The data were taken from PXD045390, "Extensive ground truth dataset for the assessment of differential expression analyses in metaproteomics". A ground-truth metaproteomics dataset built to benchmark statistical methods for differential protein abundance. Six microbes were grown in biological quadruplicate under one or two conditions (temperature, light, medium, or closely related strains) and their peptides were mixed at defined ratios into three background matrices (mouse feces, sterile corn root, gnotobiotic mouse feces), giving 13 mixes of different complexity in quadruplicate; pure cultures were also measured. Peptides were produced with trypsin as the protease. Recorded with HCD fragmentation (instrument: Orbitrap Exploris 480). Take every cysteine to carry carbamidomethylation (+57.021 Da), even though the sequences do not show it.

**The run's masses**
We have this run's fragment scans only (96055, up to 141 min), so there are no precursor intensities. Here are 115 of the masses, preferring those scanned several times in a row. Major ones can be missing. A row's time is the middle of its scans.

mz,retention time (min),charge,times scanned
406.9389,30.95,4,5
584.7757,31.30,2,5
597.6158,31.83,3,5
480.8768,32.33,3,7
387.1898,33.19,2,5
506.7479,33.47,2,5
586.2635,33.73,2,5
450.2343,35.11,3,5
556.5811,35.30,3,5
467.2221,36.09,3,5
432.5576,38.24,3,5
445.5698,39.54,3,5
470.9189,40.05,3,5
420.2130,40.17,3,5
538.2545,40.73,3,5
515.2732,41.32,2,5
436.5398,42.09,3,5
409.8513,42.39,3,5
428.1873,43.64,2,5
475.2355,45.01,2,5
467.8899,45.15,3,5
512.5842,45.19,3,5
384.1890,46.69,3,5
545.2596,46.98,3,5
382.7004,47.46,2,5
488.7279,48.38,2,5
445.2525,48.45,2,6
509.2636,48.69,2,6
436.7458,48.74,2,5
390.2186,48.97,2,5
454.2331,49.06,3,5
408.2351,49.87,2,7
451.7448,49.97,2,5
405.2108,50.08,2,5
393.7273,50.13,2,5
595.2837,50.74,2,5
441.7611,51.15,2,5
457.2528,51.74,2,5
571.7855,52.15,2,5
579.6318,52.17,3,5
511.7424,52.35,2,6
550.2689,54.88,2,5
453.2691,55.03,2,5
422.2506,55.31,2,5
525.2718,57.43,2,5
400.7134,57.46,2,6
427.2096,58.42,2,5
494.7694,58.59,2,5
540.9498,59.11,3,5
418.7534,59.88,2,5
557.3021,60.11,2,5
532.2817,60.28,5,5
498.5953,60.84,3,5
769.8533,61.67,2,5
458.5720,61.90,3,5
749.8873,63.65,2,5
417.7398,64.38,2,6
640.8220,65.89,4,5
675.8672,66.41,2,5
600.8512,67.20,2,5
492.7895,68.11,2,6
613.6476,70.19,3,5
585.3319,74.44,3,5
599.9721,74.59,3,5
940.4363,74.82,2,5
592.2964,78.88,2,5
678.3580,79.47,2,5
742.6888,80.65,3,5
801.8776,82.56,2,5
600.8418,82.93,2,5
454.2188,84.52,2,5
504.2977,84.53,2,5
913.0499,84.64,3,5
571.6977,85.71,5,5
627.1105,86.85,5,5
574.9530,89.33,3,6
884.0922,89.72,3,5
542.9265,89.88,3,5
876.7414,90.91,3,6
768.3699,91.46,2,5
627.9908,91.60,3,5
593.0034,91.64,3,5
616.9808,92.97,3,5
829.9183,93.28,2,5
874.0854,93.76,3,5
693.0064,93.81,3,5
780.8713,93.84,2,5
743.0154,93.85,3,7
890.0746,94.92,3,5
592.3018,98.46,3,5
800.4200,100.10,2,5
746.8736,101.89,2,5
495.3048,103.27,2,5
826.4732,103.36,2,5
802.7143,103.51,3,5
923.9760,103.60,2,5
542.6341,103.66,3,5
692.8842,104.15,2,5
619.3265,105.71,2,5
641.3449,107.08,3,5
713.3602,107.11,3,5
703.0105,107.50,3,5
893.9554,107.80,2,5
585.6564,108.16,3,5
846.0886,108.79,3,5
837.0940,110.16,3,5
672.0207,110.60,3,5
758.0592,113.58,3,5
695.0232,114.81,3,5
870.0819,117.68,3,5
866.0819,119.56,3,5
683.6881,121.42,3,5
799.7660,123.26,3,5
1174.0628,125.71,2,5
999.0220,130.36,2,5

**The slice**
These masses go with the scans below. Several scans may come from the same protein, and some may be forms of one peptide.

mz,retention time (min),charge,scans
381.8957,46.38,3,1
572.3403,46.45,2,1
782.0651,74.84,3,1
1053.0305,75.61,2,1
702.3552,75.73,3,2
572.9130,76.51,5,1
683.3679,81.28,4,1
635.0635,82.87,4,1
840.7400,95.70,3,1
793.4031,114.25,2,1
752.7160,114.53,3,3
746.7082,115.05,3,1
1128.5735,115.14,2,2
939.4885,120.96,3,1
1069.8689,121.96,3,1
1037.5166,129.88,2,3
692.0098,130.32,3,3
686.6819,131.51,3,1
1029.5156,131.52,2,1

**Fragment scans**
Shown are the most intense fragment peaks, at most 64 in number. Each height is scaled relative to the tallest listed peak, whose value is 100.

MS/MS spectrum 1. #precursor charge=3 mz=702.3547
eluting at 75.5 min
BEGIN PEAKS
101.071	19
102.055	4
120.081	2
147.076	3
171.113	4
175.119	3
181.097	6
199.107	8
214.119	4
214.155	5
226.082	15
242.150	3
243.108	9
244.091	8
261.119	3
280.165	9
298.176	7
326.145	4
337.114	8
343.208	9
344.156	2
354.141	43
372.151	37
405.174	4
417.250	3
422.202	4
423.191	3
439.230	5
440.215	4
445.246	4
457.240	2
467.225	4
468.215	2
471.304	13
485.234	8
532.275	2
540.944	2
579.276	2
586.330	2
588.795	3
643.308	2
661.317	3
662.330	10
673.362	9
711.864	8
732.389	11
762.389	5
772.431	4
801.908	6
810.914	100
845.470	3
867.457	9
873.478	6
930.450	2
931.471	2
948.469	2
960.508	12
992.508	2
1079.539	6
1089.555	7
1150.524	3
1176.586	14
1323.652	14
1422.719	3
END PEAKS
Best hit: ENQIPTVFSESTVSDKPAR - 0.99
Annotation:
immonium Q: 101.071
a1: 102.055
immonium F: 120.081
internal PT-CO: 171.113
y1: 175.119
internal PT-H2O: 181.097
internal PT: 199.107
internal QI-CO: 214.155
b2-H2O: 226.082
internal QI: 242.150
internal NQ: 243.108
b2: 244.091
internal PTV-H2O: 280.165
internal PTV: 298.176
y3: 343.208
a3: 344.156
b3-H2O: 354.141
b3: 372.151
internal PTVF: 445.246
a4: 457.240
b4-H2O: 467.225
y4: 471.304
b4: 485.234
internal PTVFS: 532.275
y5: 586.330
y11^2: 588.795
internal PTVFSE: 661.317
y12^2: 662.330
y6: 673.362
y13^2: 711.864
y14^2: 762.389
y7: 772.431
y15-H2O^2: 801.908
y15^2: 810.914
y16^2: 867.457
y8: 873.478
b17^2: 930.450
y9: 960.508
y10: 1089.555
y11: 1176.586
y12: 1323.652
y13: 1422.719

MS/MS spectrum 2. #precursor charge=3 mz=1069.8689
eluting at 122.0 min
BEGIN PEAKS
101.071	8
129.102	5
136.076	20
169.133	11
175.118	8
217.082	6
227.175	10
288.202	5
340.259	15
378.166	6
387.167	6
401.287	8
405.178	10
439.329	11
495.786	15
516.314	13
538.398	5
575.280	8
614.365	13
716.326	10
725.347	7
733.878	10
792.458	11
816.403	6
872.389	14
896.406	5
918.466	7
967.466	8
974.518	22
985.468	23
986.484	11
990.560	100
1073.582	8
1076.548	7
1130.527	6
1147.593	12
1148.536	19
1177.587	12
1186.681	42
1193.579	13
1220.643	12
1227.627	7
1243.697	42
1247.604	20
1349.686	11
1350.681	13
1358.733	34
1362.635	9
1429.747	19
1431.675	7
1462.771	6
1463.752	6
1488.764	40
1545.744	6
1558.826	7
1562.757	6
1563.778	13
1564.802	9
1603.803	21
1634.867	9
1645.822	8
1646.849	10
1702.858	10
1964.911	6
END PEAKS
Best hit: ETGAHYGGVLYVDSLSEADGPVPTYIDLLR - 0.99
Annotation:
immonium Y: 136.076
y1: 175.118
internal SE: 217.082
internal LL: 227.175
y2: 288.202
b8-H2O^2: 378.166
b8^2: 387.167
y3: 401.287
y8^2: 495.786
y4: 516.314
b14-H2O^2: 716.326
b14^2: 725.347
y6: 792.458
b16-H2O^2: 816.403
b9: 872.389
b10-H2O: 967.466
b10: 985.468
y8: 990.560
b11-H2O: 1130.527
b11: 1148.536
y10: 1186.681
y11: 1243.697
b12: 1247.604
y12: 1358.733
b13: 1362.635
y13: 1429.747
b14-H2O: 1431.675
y14: 1558.826
b15: 1562.757
y15: 1645.822
b19: 1964.911
Further peaks fit a co-eluting peptide: EFQVATLEFVGEDGVLTGVK [z=2] - b3 405.178, b5 575.280, y10 974.518, y11 1073.582, y12 1220.643, y13 1349.686, y14 1462.771, y16 1634.867

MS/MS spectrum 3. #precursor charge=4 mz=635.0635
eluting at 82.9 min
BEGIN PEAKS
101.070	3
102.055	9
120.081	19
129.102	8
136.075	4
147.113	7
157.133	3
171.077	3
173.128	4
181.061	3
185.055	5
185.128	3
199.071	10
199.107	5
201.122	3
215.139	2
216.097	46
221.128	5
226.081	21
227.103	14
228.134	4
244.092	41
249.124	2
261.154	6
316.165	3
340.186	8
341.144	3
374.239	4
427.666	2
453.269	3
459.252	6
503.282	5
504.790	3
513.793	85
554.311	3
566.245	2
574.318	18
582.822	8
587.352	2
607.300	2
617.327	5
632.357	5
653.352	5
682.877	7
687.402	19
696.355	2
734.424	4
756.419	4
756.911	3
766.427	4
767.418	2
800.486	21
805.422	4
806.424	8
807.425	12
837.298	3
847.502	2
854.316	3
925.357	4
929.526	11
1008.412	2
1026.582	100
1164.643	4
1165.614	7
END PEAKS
Best hit: QHEQSEDATFTVGPYLFKPSQK - 0.99
Annotation:
a1: 101.070
immonium E: 102.055
immonium F: 120.081
y1-H2O: 129.102
immonium Y: 136.075
y1: 147.113
y4-H2O^2: 221.128
b7^2: 427.666
y4: 459.252
y9^2: 554.311
y10-NH3^2: 574.318
y10^2: 582.822
y5: 587.352
y11^2: 632.357
y12^2: 682.877
y6: 734.424
y13^2: 756.419
b7-NH3: 837.298
y7: 847.502
b7: 854.316
b8: 925.357
b9-H2O: 1008.412
y10: 1164.643
Further peaks fit a co-eluting peptide: NEPELLAEINK [z=2] - b2 244.092, y2 261.154, b3 341.144, y3 374.239, y4 503.282, y6 687.402, b6 696.355, y7 800.486, y8 929.526, y9 1026.582

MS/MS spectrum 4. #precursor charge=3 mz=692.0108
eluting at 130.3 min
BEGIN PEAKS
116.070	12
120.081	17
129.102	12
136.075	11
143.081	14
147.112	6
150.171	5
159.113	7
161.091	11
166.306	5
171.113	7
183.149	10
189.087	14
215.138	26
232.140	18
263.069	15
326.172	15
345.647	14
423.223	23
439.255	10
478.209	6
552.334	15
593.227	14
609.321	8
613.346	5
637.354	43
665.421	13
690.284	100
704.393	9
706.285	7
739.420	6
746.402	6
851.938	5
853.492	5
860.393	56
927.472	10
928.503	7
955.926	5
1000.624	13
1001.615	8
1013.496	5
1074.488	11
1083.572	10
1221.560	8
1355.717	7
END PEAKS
Best hit: STPIDLLIM[+15.9949]DVGLPDMDGR - 0.90
Annotation:
a2: 161.091
internal GL: 171.113
b2: 189.087
y2: 232.140
internal M[+15.9949]D: 263.069
internal PID: 326.172
y6^2: 345.647
internal PIDL: 439.255
y4: 478.209
internal PIDLL: 552.334
b6-H2O: 609.321
internal PIDLLI: 665.421
y6: 690.284
y8: 860.393
y10: 1074.488

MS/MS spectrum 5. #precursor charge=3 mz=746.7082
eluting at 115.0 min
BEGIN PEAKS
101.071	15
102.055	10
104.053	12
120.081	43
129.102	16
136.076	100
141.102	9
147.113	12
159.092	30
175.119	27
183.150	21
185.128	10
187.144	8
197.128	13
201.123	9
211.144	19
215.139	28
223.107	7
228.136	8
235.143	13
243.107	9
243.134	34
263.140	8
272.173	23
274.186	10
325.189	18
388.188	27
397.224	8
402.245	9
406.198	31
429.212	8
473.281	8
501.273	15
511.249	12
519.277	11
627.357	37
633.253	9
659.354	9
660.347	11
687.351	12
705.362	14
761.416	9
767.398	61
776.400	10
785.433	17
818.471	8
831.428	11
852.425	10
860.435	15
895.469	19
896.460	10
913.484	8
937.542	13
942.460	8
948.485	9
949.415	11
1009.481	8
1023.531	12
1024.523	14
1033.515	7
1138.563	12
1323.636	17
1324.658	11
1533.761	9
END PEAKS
Best hit: ELYLWPINAD[-18.0106]QQGTPQQVR - 0.85
Annotation:
immonium Q: 101.071
a1: 102.055
immonium Y: 136.076
immonium W: 159.092
y1: 175.119
internal PI-CO: 183.150
internal PI: 211.144
a2: 215.139
internal IN: 228.136
b2: 243.134
y2: 274.186
internal PIN: 325.189
b3-H2O: 388.188
internal LWP: 397.224
y3: 402.245
b3: 406.198
b4-H2O: 501.273
b4: 519.277
y5: 627.357
b5-H2O: 687.351
b5: 705.362
y14^2: 767.398
y7: 785.433
y15^2: 860.435
y8-H2O: 895.469
y8-NH3: 896.460
y8: 913.484
y9-H2O: 1023.531
y9-NH3: 1024.523
y10: 1138.563
y12: 1323.636
y14: 1533.761

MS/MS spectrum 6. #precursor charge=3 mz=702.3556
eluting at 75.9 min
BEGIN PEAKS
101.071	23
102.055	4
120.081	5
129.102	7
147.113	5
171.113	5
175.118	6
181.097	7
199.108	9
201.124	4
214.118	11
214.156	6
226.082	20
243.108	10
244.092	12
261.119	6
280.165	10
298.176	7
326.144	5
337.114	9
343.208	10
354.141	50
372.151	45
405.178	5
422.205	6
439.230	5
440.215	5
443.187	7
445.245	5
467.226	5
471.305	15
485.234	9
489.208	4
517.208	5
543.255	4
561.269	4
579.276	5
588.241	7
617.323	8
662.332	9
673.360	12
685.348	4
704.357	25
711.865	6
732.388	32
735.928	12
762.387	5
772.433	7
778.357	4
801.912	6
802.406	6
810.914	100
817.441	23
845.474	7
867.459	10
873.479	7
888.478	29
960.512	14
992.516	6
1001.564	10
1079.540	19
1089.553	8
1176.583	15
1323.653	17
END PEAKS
Same precursor as scan 1 and at about the same time. Recurring here: that scan's y10, y11, y12, y12^2, y13^2, y14^2, y15^2 and y16^2.
Best hit: ENQIPTVFSESTVSDKPAR - 0.99
Annotation:
immonium Q: 101.071
a1: 102.055
immonium F: 120.081
internal PT-CO: 171.113
y1: 175.118
internal PT-H2O: 181.097
internal PT: 199.108
internal TV: 201.124
b2-H2O: 226.082
internal NQ: 243.108
b2: 244.092
internal PTV-H2O: 280.165
internal PTV: 298.176
y3: 343.208
b3-H2O: 354.141
b3: 372.151
internal PTVF: 445.245
b4-H2O: 467.226
y4: 471.305
b4: 485.234
y12^2: 662.332
y6: 673.360
y13^2: 711.865
y14^2: 762.387
y7: 772.433
y15-H2O^2: 801.912
y15-NH3^2: 802.406
y15^2: 810.914
y16^2: 867.459
y8: 873.479
y9: 960.512
y10: 1089.553
y11: 1176.583
y12: 1323.653
Further peaks fit a co-eluting peptide: AGDCLALSGDLGAGK [z=2] - y1 147.113, b5 517.208, b6 588.241, y7 617.323, y8 704.357, y9 817.441, y10 888.478, y11 1001.564

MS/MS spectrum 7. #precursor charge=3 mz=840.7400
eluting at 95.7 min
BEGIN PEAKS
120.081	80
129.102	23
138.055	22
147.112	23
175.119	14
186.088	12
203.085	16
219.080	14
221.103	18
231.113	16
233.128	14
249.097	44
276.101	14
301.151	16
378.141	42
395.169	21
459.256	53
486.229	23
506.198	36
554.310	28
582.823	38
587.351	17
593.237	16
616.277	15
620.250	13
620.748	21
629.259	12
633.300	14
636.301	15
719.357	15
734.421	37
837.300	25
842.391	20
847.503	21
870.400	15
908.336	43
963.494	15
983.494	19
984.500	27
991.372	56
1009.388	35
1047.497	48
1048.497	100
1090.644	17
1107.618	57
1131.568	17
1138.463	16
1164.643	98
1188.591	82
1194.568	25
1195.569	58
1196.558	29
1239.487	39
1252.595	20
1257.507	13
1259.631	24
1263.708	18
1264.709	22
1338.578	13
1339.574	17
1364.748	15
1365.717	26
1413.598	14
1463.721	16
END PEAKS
Relative to scan 3, this peptide measures about 17.03 Da lighter. Shared peaks include scan 3's y1, y4, y5, y6, y7, y9^2, y10 and y10^2. Shifted by that mass: that scan's b7 to 837.300, b8 to 908.336.
Best hit: [-17.0265]-QHEQSEDATFTVGPYLFKPSQK - 0.99
Annotation:
immonium F: 120.081
y1-H2O: 129.102
y1: 147.112
a2: 221.103
b2: 249.097
b3: 378.141
internal HEQ: 395.169
y4: 459.256
b4: 506.198
y9^2: 554.310
y10^2: 582.823
y5: 587.351
b5: 593.237
b11-H2O^2: 620.250
b11-NH3^2: 620.748
b11^2: 629.259
y6: 734.421
b7: 837.300
y7: 847.503
b8: 908.336
b9-H2O: 991.372
b9: 1009.388
y9: 1107.618
y10: 1164.643
b11-H2O: 1239.487
b11: 1257.507
y11: 1263.708
y11 13C: 1264.709
y12: 1364.748
b13: 1413.598
Further peaks fit a co-eluting peptide: GQSNVFPMTPDLAM[+15.9949]R [z=2] - y1 175.119, b2 186.088, b5 486.229, b6 633.300, y9 1047.497, y10 1194.568

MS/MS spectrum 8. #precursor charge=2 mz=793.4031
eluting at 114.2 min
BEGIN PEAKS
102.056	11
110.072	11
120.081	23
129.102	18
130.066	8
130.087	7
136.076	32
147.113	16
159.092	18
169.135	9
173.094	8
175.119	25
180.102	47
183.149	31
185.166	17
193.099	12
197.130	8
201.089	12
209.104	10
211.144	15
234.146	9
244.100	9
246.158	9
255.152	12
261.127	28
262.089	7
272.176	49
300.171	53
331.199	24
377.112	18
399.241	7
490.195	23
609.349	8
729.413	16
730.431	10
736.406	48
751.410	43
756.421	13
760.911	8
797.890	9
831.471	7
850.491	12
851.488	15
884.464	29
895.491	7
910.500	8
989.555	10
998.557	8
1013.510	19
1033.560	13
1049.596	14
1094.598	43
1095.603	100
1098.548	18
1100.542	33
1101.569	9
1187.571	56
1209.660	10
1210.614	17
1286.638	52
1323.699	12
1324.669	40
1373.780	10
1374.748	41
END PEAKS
Best hit: WLVSSEGAFSYLAR - 0.99
Annotation:
immonium E: 102.056
immonium F: 120.081
immonium Y: 136.076
immonium W: 159.092
y1: 175.119
y2: 246.158
a2: 272.176
b2: 300.171
b3: 399.241
y8: 884.464
y9: 1013.510
y10: 1100.542
y11: 1187.571
y12: 1286.638

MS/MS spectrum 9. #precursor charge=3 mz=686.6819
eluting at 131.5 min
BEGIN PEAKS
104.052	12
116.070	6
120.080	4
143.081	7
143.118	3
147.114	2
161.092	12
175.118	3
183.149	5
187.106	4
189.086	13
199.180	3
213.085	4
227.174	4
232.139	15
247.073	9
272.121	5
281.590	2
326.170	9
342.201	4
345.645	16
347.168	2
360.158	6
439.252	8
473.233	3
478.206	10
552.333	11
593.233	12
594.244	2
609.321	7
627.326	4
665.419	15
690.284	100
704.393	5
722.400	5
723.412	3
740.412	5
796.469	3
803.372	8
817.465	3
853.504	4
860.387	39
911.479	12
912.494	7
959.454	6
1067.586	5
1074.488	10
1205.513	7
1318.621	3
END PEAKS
Against scan 4, this peptide measures about 15.99 Da lighter. Shared peaks include that scan's b2, y2, y4, y6, y6^2, y8 and y10.
Best hit: STPIDLLIMDVGLPDMDGR - 0.99
Annotation:
immonium M: 104.052
a2: 161.092
y1: 175.118
b2: 189.086
internal LL-CO: 199.180
internal PD: 213.085
internal LL: 227.174
y2: 232.139
internal MD: 247.073
internal DVG: 272.121
internal PID: 326.170
internal IDL: 342.201
y6^2: 345.645
y3: 347.168
internal IMD: 360.158
internal PIDL: 439.252
y4: 478.206
internal PIDLL: 552.333
y5: 593.233
b6-H2O: 609.321
b6: 627.326
internal PIDLLI: 665.419
y6: 690.284
b7-H2O: 722.400
b7: 740.412
y7: 803.372
b8: 853.504
y8: 860.387
y9: 959.454
y10: 1074.488
y11: 1205.513
y12: 1318.621

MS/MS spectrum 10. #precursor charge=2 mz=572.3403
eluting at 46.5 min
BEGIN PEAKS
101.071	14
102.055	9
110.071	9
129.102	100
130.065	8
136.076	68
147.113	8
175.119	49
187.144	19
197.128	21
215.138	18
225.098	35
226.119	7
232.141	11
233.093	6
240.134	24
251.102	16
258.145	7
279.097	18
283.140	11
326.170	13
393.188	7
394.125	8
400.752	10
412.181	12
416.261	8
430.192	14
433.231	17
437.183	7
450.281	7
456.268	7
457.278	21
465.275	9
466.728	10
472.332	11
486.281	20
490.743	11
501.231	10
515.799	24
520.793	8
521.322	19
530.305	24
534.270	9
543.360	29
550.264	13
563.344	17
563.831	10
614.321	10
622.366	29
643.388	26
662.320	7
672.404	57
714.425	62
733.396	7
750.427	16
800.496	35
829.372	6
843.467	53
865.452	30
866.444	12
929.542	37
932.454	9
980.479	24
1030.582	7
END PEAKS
Best hit: LTEKEAAIIR - 0.99
Annotation:
immonium E: 102.055
y1: 175.119
a2: 187.144
b2-H2O: 197.128
b2: 215.138
b3-H2O: 326.170
y7^2: 400.752
y8-H2O^2: 456.268
y8^2: 465.275
y4: 472.332
y9^2: 515.799
y5: 543.360
prec-NH3^2: 563.831
y6: 672.404
y7: 800.496
y8: 929.542
y9: 1030.582

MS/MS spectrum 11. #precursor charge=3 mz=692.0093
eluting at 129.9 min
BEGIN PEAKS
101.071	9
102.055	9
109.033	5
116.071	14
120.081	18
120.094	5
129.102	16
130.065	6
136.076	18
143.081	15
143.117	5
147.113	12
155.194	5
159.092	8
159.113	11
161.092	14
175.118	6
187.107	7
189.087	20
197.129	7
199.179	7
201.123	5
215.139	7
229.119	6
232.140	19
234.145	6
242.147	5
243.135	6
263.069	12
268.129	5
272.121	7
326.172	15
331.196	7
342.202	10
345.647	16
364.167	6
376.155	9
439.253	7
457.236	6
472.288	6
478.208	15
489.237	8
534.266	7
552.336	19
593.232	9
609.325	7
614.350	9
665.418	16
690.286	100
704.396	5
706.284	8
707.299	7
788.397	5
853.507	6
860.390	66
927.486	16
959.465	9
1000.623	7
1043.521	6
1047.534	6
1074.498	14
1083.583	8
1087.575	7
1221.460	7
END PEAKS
The same precursor as scan 4 and at about the same time. Recurring here: that scan's b2, y2, y4, y6, y6^2, y8 and y10.
Best hit: STPIDLLIM[+15.9949]DVGLPDMDGR - 0.99
Annotation:
a2: 161.092
y1: 175.118
b2: 189.087
internal ID-CO: 201.123
internal ID: 229.119
y2: 232.140
internal M[+15.9949]D: 263.069
b3-H2O: 268.129
internal DVG: 272.121
internal PID: 326.172
internal IDL: 342.202
y6^2: 345.647
internal IM[+15.9949]D: 376.155
internal PIDL: 439.253
y4: 478.208
internal LIM[+15.9949]D: 489.237
internal PIDLL: 552.336
y5: 593.232
b6-H2O: 609.325
internal PIDLLI: 665.418
y6: 690.286
b8: 853.507
y8: 860.390
y9: 959.465
y10: 1074.498

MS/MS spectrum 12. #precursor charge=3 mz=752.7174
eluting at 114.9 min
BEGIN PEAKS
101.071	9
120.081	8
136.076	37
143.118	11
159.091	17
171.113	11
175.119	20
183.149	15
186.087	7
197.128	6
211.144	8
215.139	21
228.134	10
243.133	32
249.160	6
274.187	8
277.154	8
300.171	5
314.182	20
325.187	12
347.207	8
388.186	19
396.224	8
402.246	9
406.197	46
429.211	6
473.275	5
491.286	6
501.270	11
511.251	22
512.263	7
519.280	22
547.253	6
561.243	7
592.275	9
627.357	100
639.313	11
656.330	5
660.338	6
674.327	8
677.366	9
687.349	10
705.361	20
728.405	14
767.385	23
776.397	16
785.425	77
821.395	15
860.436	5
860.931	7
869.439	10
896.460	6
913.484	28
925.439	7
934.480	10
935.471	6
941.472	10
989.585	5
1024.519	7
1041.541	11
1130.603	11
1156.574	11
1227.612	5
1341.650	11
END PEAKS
Relative to scan 5, the neutral mass is about 18.03 Da heavier. Shared peaks include that scan's b4, b5, y1, y2, y3, y5, y7 and y8. Shifted by that mass, divided by the ion's charge: scan 5's y10 to 1156.574, y12 to 1341.650, y14^2 to 776.397, y15^2 to 869.439.
Best hit: ELYLWPINADQQGTPQQVR - 0.99
Annotation:
immonium Q: 101.071
immonium Y: 136.076
immonium W: 159.091
y1: 175.119
internal PI-CO: 183.149
internal NA: 186.087
internal PI: 211.144
a2: 215.139
b2: 243.133
internal LY-CO: 249.160
y2: 274.187
internal LY: 277.154
internal LW: 300.171
y5^2: 314.182
internal PIN: 325.187
b3-H2O: 388.186
internal PINA: 396.224
y3: 402.246
b3: 406.197
a4: 491.286
b4-H2O: 501.270
internal PINAD: 511.251
b4: 519.280
y5: 627.357
internal PINADQ: 639.313
a5: 677.366
b5-H2O: 687.349
b5: 705.361
y6: 728.405
y14-H2O^2: 767.385
y14^2: 776.397
y7: 785.425
y15-H2O^2: 860.436
y15-NH3^2: 860.931
y15^2: 869.439
y8-NH3: 896.460
y8: 913.484
y9-NH3: 1024.519
y9: 1041.541
y10: 1156.574
y11: 1227.612
y12: 1341.650
Further peaks fit a co-eluting peptide: VAGFPQEHM[+15.9949]LPVLFIECPR [z=3] - b2 171.113, b3 228.134, y4 561.243, y5 674.327, y6 821.395, y7 934.480, y9 1130.603

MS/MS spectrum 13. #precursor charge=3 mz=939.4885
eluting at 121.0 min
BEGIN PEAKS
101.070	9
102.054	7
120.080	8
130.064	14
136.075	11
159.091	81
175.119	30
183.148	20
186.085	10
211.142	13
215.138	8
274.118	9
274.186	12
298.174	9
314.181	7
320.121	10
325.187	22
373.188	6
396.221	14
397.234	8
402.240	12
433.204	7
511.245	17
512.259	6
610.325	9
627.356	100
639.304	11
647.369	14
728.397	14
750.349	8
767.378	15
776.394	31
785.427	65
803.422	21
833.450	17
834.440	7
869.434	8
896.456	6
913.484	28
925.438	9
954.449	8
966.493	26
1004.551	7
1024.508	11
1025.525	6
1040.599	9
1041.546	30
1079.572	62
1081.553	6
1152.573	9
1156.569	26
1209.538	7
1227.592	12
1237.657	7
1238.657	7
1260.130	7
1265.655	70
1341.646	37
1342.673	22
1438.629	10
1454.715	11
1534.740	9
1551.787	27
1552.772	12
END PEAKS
Relative to scan 12, this peptide measures about 560.31 Da heavier. Shared peaks include scan 12's y7, y8, y9, y10, y11, y12, y14^2 and y15^2. Moved by the same mass: scan 12's b3 to 966.493 (b8 here), b4 to 1079.572 (b9 here), b5 to 1265.655 (b10 here).
Best hit: DFGLKELYLWPINADQQGTPQQVR - 0.99
Annotation:
immonium Q: 101.070
immonium E: 102.054
immonium F: 120.080
immonium Y: 136.075
immonium W: 159.091
y1: 175.119
internal PI-CO: 183.148
internal NA: 186.085
internal PI: 211.142
y2: 274.186
y5^2: 314.181
b3: 320.121
internal PIN: 325.187
internal PINA: 396.221
y3: 402.240
b4: 433.204
y5-NH3: 610.325
y5: 627.356
internal PINADQ: 639.304
y6: 728.397
y14-H2O^2: 767.378
y14^2: 776.394
y7: 785.427
b7: 803.422
y15^2: 869.434
y8-NH3: 896.456
y8: 913.484
b8: 966.493
y9-NH3: 1024.508
y9: 1041.546
b9: 1079.572
y10: 1156.569
y11: 1227.592
a10: 1237.657
a10 13C: 1238.657
b10: 1265.655
y12: 1341.646
y23-NH3^2: 1342.673
y13: 1454.715
y14-NH3: 1534.740
y14: 1551.787

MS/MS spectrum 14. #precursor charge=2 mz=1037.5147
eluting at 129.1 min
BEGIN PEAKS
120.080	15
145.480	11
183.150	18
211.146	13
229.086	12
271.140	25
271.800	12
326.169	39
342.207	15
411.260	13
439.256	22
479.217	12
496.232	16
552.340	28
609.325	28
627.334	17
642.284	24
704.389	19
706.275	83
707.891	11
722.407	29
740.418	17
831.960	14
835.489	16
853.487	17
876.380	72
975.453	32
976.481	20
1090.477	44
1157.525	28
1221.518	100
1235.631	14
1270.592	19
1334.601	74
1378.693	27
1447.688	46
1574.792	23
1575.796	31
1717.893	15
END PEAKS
Compared with scan 9, this peptide measures about 15.99 Da heavier. The peaks in common include that scan's b6, b7 and b8. Moved by the same mass: that scan's y6 to 706.275, y8 to 876.380, y9 to 975.453, y10 to 1090.477, y11 to 1221.518.
Best hit: STPIDLLIMDVGLPDM[+15.9949]DGR - 0.90
Annotation:
internal PID: 326.169
internal PIDL: 439.256
y9-H2O^2: 479.217
b5-H2O: 496.232
internal PIDLL: 552.340
b6-H2O: 609.325
b6: 627.334
y6-CH4SO: 642.284
y6: 706.275
b7-H2O: 722.407
b7: 740.418
b8-H2O: 835.489
b8: 853.487
y8: 876.380
y9: 975.453
y10: 1090.477
y11-CH4SO: 1157.525
y11: 1221.518
y12: 1334.601
y13: 1447.688

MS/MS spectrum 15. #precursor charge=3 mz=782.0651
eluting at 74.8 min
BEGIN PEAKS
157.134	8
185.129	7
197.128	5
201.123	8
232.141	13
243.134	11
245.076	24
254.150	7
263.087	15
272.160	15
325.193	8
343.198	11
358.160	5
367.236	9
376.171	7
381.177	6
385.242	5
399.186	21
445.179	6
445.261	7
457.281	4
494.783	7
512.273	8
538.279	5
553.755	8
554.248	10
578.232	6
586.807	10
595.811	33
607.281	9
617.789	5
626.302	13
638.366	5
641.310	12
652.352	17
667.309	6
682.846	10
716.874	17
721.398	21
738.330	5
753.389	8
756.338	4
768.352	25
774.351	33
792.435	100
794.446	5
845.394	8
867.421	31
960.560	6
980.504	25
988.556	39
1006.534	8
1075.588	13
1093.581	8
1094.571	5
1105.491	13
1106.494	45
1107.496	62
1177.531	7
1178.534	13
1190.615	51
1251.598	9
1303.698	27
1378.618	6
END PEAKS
Best hit: [-17.0265]-QKIERDPSNAEILVTENGGYK - 0.90
Annotation:
y7-NH3^2: 376.171
b11-NH3^2: 617.789
b11^2: 626.302
b5: 638.366
y6: 667.309
b12^2: 682.846
b6: 753.389
y7: 768.352
y16-NH3^2: 845.394
y8: 867.421
y9: 980.504
y10-H2O: 1075.588
y10: 1093.581
b11: 1251.598

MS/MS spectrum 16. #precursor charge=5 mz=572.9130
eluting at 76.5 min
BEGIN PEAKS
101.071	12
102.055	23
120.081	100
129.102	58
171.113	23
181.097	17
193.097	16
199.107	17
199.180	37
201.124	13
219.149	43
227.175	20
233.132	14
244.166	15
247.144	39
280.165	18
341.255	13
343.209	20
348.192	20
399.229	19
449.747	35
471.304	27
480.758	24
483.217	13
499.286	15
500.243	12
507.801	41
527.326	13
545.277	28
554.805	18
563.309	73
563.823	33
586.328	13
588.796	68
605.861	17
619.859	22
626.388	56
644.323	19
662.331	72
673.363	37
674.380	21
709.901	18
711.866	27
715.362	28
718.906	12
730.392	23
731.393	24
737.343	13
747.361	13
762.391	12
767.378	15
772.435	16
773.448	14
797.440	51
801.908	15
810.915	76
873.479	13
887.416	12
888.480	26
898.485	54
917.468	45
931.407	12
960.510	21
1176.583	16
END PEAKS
Best hit: KVIDAVKENQIPTVFSESTVSDKPAR isolated at M+2 - 0.99
Annotation:
immonium Q: 101.071
immonium E: 102.055
immonium F: 120.081
internal AV: 171.113
internal PT-H2O: 181.097
internal PT: 199.107
internal TV: 201.124
internal VF-CO: 219.149
internal VF: 247.144
b3: 341.255
y3: 343.209
internal TVF: 348.192
y4: 471.304
y9^2: 480.758
b9^2: 499.286
internal KENQ: 500.243
y10^2: 545.277
b10-NH3^2: 554.805
y5: 586.328
y11^2: 588.796
b11^2: 619.859
b6: 626.388
y12^2: 662.331
y6: 673.363
b13-H2O^2: 709.901
y13^2: 711.866
b13^2: 718.906
y14^2: 762.391
y7: 772.435
y15-H2O^2: 801.908
y15^2: 810.915
y8: 873.479
y9: 960.510
y11: 1176.583

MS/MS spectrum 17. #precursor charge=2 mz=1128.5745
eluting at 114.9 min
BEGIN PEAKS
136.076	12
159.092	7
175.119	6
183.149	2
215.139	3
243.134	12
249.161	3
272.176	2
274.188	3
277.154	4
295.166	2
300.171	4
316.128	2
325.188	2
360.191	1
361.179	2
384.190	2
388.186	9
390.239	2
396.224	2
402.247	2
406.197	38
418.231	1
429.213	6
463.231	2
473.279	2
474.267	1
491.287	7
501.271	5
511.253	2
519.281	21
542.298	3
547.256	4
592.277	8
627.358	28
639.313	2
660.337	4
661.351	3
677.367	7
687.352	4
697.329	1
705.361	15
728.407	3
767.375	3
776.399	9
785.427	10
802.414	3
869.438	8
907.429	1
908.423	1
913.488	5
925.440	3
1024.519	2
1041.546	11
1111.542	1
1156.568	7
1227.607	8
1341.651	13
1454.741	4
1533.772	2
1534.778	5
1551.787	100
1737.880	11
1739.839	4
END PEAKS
Same neutral mass as scan 12, in a different charge state and at about the same time. The peaks in common include scan 12's y7, y8, y9, y10, y11, y12, y14^2 and y15^2.
Best hit: ELYLWPINADQQGTPQQVR - 0.99
Annotation:
immonium Y: 136.076
immonium W: 159.092
y1: 175.119
a2: 215.139
b2: 243.134
internal LY-CO: 249.161
internal LW-CO: 272.176
y2: 274.188
internal LY: 277.154
internal LW: 300.171
internal PIN: 325.188
internal QGTP: 384.190
b3-H2O: 388.186
internal LYL: 390.239
internal PINA: 396.224
y3: 402.247
b3: 406.197
internal YLW: 463.231
a4: 491.287
b4-H2O: 501.271
internal PINAD: 511.253
b4: 519.281
y5: 627.358
internal PINADQ: 639.313
a5: 677.367
b5-H2O: 687.352
b5: 705.361
y6: 728.407
y14^2: 776.399
y7: 785.427
b6: 802.414
y15^2: 869.438
y8: 913.488
y9-NH3: 1024.519
y9: 1041.546
y10: 1156.568
y11: 1227.607
y12: 1341.651
y13: 1454.741
y14-H2O: 1533.772
y14: 1551.787
y15: 1737.880

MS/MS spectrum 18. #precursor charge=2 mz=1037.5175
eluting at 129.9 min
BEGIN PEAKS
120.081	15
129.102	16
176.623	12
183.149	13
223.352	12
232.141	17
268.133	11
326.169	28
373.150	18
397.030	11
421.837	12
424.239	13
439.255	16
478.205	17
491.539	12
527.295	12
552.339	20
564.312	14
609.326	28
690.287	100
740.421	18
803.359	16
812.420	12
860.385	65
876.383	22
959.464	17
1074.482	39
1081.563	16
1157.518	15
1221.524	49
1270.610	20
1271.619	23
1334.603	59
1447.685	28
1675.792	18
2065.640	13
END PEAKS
The same precursor as scan 14. A modification may sit on another residue here, which would move the fragments between the two sites. Recurring here: that scan's b7, y11, y12 and y13.
Best hit: STPIDLLIM[+15.9949]DVGLPDMDGR - 0.99
Annotation:
y2: 232.141
b3-H2O: 268.133
internal PID: 326.169
internal PIDL: 439.255
y4: 478.205
internal PIDLL: 552.339
b6-H2O: 609.326
y6: 690.287
b7: 740.421
y7: 803.359
y8: 860.385
y9: 959.464
y10: 1074.482
y11-CH4SO: 1157.518
y11: 1221.524
y12-CH4SO: 1270.610
y12-CH4SO 13C: 1271.619
y12: 1334.603
y13: 1447.685
y15: 1675.792

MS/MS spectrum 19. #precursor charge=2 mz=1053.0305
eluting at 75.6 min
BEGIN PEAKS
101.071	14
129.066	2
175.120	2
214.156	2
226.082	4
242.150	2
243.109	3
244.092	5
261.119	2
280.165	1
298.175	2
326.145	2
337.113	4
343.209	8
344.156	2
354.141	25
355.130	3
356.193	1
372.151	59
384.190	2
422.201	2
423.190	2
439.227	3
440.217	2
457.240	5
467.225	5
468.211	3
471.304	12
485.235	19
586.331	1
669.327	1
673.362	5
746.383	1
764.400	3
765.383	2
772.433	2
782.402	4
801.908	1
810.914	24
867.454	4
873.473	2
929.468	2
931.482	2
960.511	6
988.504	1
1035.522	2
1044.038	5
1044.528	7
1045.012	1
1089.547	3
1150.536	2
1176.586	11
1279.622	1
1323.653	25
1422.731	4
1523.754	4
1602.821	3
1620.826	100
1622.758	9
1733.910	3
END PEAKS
Same neutral mass as scan 6, in a different charge state and at about the same time. Shared peaks include that scan's y7, y8, y9, y10, y11, y12, y15^2 and y16^2.
Best hit: ENQIPTVFSESTVSDKPAR - 0.99
Annotation:
immonium Q: 101.071
y1: 175.120
internal QI-CO: 214.156
b2-H2O: 226.082
internal QI: 242.150
internal NQ: 243.109
b2: 244.092
internal PTV-H2O: 280.165
internal PTV: 298.175
y3: 343.209
a3: 344.156
b3-H2O: 354.141
b3-NH3: 355.130
internal NQI: 356.193
b3: 372.151
a4: 457.240
b4-H2O: 467.225
b4-NH3: 468.211
y4: 471.304
b4: 485.235
y5: 586.331
y6: 673.362
b7-H2O: 764.400
b7-NH3: 765.383
y7: 772.433
b7: 782.402
y15-H2O^2: 801.908
y15^2: 810.914
y16^2: 867.454
y8: 873.473
b8: 929.468
y17^2: 931.482
y9: 960.511
y18^2: 988.504
prec-H2O^2: 1044.038
prec-NH3^2: 1044.528
y10: 1089.547
y11: 1176.586
y12: 1323.653
y13: 1422.731
y14: 1523.754
y15-H2O: 1602.821
y15: 1620.826
y16: 1733.910

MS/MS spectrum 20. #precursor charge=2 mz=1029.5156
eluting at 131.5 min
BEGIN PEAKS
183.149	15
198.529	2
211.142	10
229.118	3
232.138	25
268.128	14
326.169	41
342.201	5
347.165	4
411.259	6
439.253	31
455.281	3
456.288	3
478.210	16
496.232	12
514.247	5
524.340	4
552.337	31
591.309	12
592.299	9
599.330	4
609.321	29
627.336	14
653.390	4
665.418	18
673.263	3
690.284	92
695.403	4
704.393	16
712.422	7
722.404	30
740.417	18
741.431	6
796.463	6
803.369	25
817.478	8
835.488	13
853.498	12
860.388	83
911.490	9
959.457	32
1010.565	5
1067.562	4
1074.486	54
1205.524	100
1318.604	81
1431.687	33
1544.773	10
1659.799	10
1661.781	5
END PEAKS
The same neutral mass as scan 9, in a different charge state and at about the same time. The peaks in common include scan 9's y4, y6, y7, y8, y9, y10, y11 and y12.
Best hit: STPIDLLIMDVGLPDMDGR - 0.99
Annotation:
internal PI-CO: 183.149
internal PI: 211.142
internal ID: 229.118
y2: 232.138
b3-H2O: 268.128
internal PID: 326.169
internal IDL: 342.201
y3: 347.165
internal PIDL: 439.253
internal IDLL: 455.281
y4: 478.210
b5: 514.247
internal PIDLL: 552.337
b6-H2O: 609.321
b6: 627.336
internal PIDLLI: 665.418
y6-NH3: 673.263
y6: 690.284
a7: 712.422
b7-H2O: 722.404
b7: 740.417
y7: 803.369
b8-H2O: 835.488
b8: 853.498
y8: 860.388
y9: 959.457
y10: 1074.486
y11: 1205.524
y12: 1318.604
y13: 1431.687
y14: 1544.773
y15: 1659.799

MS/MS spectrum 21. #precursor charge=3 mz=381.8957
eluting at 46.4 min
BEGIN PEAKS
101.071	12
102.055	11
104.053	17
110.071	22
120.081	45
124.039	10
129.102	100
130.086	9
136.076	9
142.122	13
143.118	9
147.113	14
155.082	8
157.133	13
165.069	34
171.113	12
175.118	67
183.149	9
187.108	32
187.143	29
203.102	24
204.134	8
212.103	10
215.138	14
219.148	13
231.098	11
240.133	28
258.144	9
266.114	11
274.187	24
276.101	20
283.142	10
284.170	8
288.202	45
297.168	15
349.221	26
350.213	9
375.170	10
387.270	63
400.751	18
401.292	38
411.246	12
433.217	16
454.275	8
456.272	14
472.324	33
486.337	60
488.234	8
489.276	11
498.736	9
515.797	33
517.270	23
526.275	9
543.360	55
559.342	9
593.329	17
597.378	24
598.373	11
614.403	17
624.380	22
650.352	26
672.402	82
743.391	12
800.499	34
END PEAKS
Same neutral mass as scan 10, in a different charge state and at about the same time. The peaks in common include that scan's b2, y1, y4, y5, y6, y7, y7^2 and y9^2.
Best hit: LTEKEAAIIR - 0.99
Annotation:
immonium E: 102.055
y1: 175.118
a2: 187.143
b2: 215.138
y2: 288.202
y7^2: 400.751
y8-H2O^2: 456.272
y4: 472.324
internal TEKE: 488.234
y9^2: 515.797
y5: 543.360
y6: 672.402
b7: 743.391
y7: 800.499

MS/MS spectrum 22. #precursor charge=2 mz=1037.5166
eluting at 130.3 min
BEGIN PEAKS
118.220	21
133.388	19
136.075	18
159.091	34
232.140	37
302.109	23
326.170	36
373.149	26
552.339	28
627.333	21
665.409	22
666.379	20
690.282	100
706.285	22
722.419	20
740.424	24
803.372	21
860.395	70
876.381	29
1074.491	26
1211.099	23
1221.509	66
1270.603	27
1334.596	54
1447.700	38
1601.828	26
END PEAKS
The same precursor as scan 18 and at about the same time. Shared peaks include that scan's y2, y6, y7, y8, y10, y11, y12 and y13.
Best hit: STPIDLLIM[+15.9949]DVGLPDMDGR - 0.90
Annotation:
y2: 232.140
internal PID: 326.170
internal PIDLL: 552.339
b6: 627.333
y6: 690.282
b7-H2O: 722.419
b7: 740.424
y7: 803.372
y8: 860.395
y10: 1074.491
y11: 1221.509
y12-CH4SO: 1270.603
y12: 1334.596
y13: 1447.700

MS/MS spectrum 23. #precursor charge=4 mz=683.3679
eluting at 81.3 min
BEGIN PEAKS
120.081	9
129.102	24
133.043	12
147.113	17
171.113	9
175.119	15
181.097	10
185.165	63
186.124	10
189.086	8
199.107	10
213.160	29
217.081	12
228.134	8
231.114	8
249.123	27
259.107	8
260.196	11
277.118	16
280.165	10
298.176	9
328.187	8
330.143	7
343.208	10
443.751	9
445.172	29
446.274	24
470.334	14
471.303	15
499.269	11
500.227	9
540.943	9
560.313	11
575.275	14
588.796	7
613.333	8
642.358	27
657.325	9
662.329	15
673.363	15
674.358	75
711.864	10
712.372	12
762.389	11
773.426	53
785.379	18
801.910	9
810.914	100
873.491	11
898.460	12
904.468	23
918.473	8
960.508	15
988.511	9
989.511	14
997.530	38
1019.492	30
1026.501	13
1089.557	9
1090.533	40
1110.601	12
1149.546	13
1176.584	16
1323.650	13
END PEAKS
Compared with scan 19, this peptide measures about 625.40 Da heavier. Shared peaks include that scan's y4, y6, y9, y10, y11, y12, y15^2 and y18^2. Moved by the same mass: scan 19's b3 to 997.530 (b9 here).
Best hit: VIDAVKENQIPTVFSESTVSDKPAR - 0.90
Annotation:
immonium F: 120.081
internal AV: 171.113
y1: 175.119
internal PT-H2O: 181.097
a2: 185.165
internal ST: 189.086
internal PT: 199.107
b2: 213.160
internal SE: 217.081
internal PTV-H2O: 280.165
internal PTV: 298.176
b3: 328.187
y3: 343.208
y4: 471.303
b9^2: 499.269
y15^3: 540.943
y11^2: 588.796
y12^2: 662.329
y6: 673.363
y13^2: 711.864
y13^2 13C: 712.372
y14^2: 762.389
y15-H2O^2: 801.910
y15^2: 810.914
y9: 960.508
y18^2: 988.511
b9: 997.530
y10: 1089.557
y11: 1176.584
y12: 1323.650
Further peaks fit a co-eluting peptide: EFADMVNNSALR [z=2] - b2 277.118, y4 446.274, y5 560.313, y6 674.358, y7 773.426, y8 904.468, y9 1019.492, y10 1090.533

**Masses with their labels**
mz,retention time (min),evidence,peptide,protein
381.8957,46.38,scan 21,LTEKEAAIIR,Two-component response regulator transcriptional regulatory protein (Q1MAJ5)
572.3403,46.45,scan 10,LTEKEAAIIR,Two-component response regulator transcriptional regulatory protein (Q1MAJ5)
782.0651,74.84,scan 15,[-17.0265]-QKIERDPSNAEILVTENGGYK,Two-component response regulator transcriptional regulatory protein (Q1MAJ5)
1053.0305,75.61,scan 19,ENQIPTVFSESTVSDKPAR,sitA
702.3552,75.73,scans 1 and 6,ENQIPTVFSESTVSDKPAR,sitA
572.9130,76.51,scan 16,KVIDAVKENQIPTVFSESTVSDKPAR isolated at M+2,sitA
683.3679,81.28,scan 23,VIDAVKENQIPTVFSESTVSDKPAR,sitA
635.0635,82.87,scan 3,QHEQSEDATFTVGPYLFKPSQK,Two-component response regulator transcriptional regulatory protein (Q1MAJ5)
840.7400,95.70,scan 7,[-17.0265]-QHEQSEDATFTVGPYLFKPSQK,Two-component response regulator transcriptional regulatory protein (Q1MAJ5)
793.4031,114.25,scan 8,WLVSSEGAFSYLAR,sitA
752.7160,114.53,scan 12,ELYLWPINADQQGTPQQVR,sitA
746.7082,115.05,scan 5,ELYLWPINAD[-18.0106]QQGTPQQVR,sitA
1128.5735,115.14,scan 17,ELYLWPINADQQGTPQQVR,sitA
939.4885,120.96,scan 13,DFGLKELYLWPINADQQGTPQQVR,sitA
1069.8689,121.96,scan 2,ETGAHYGGVLYVDSLSEADGPVPTYIDLLR,sitA
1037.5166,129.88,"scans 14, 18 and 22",STPIDLLIM[+15.9949]DVGLPDMDGR,Two-component response regulator transcriptional regulatory protein (Q1MAJ5)
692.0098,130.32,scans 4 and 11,STPIDLLIM[+15.9949]DVGLPDMDGR,Two-component response regulator transcriptional regulatory protein (Q1MAJ5)
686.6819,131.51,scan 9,STPIDLLIMDVGLPDMDGR,Two-component response regulator transcriptional regulatory protein (Q1MAJ5)
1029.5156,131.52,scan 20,STPIDLLIMDVGLPDMDGR,Two-component response regulator transcriptional regulatory protein (Q1MAJ5)

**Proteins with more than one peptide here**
- Scans 1, 2, 5, 6, 8, 12, 13, 16, 17, 19 and 23: 7 peptides of Substrate-binding Fur regulated salmonella iron ABC transporter (sitA, Q1MCF7, Rhizobium johnstonii). These scans cover residues 197-260 and 265-294 of its 310 residues.
- Scans 3, 4, 7, 9, 10, 11, 14, 15, 18, 20, 21 and 22: 4 peptides of Two-component response regulator transcriptional regulatory protein (RL4559, Q1MAJ5, Rhizobium johnstonii). These scans cover residues 46-64, 122-143, 155-164 and 204-224 of its 227 residues.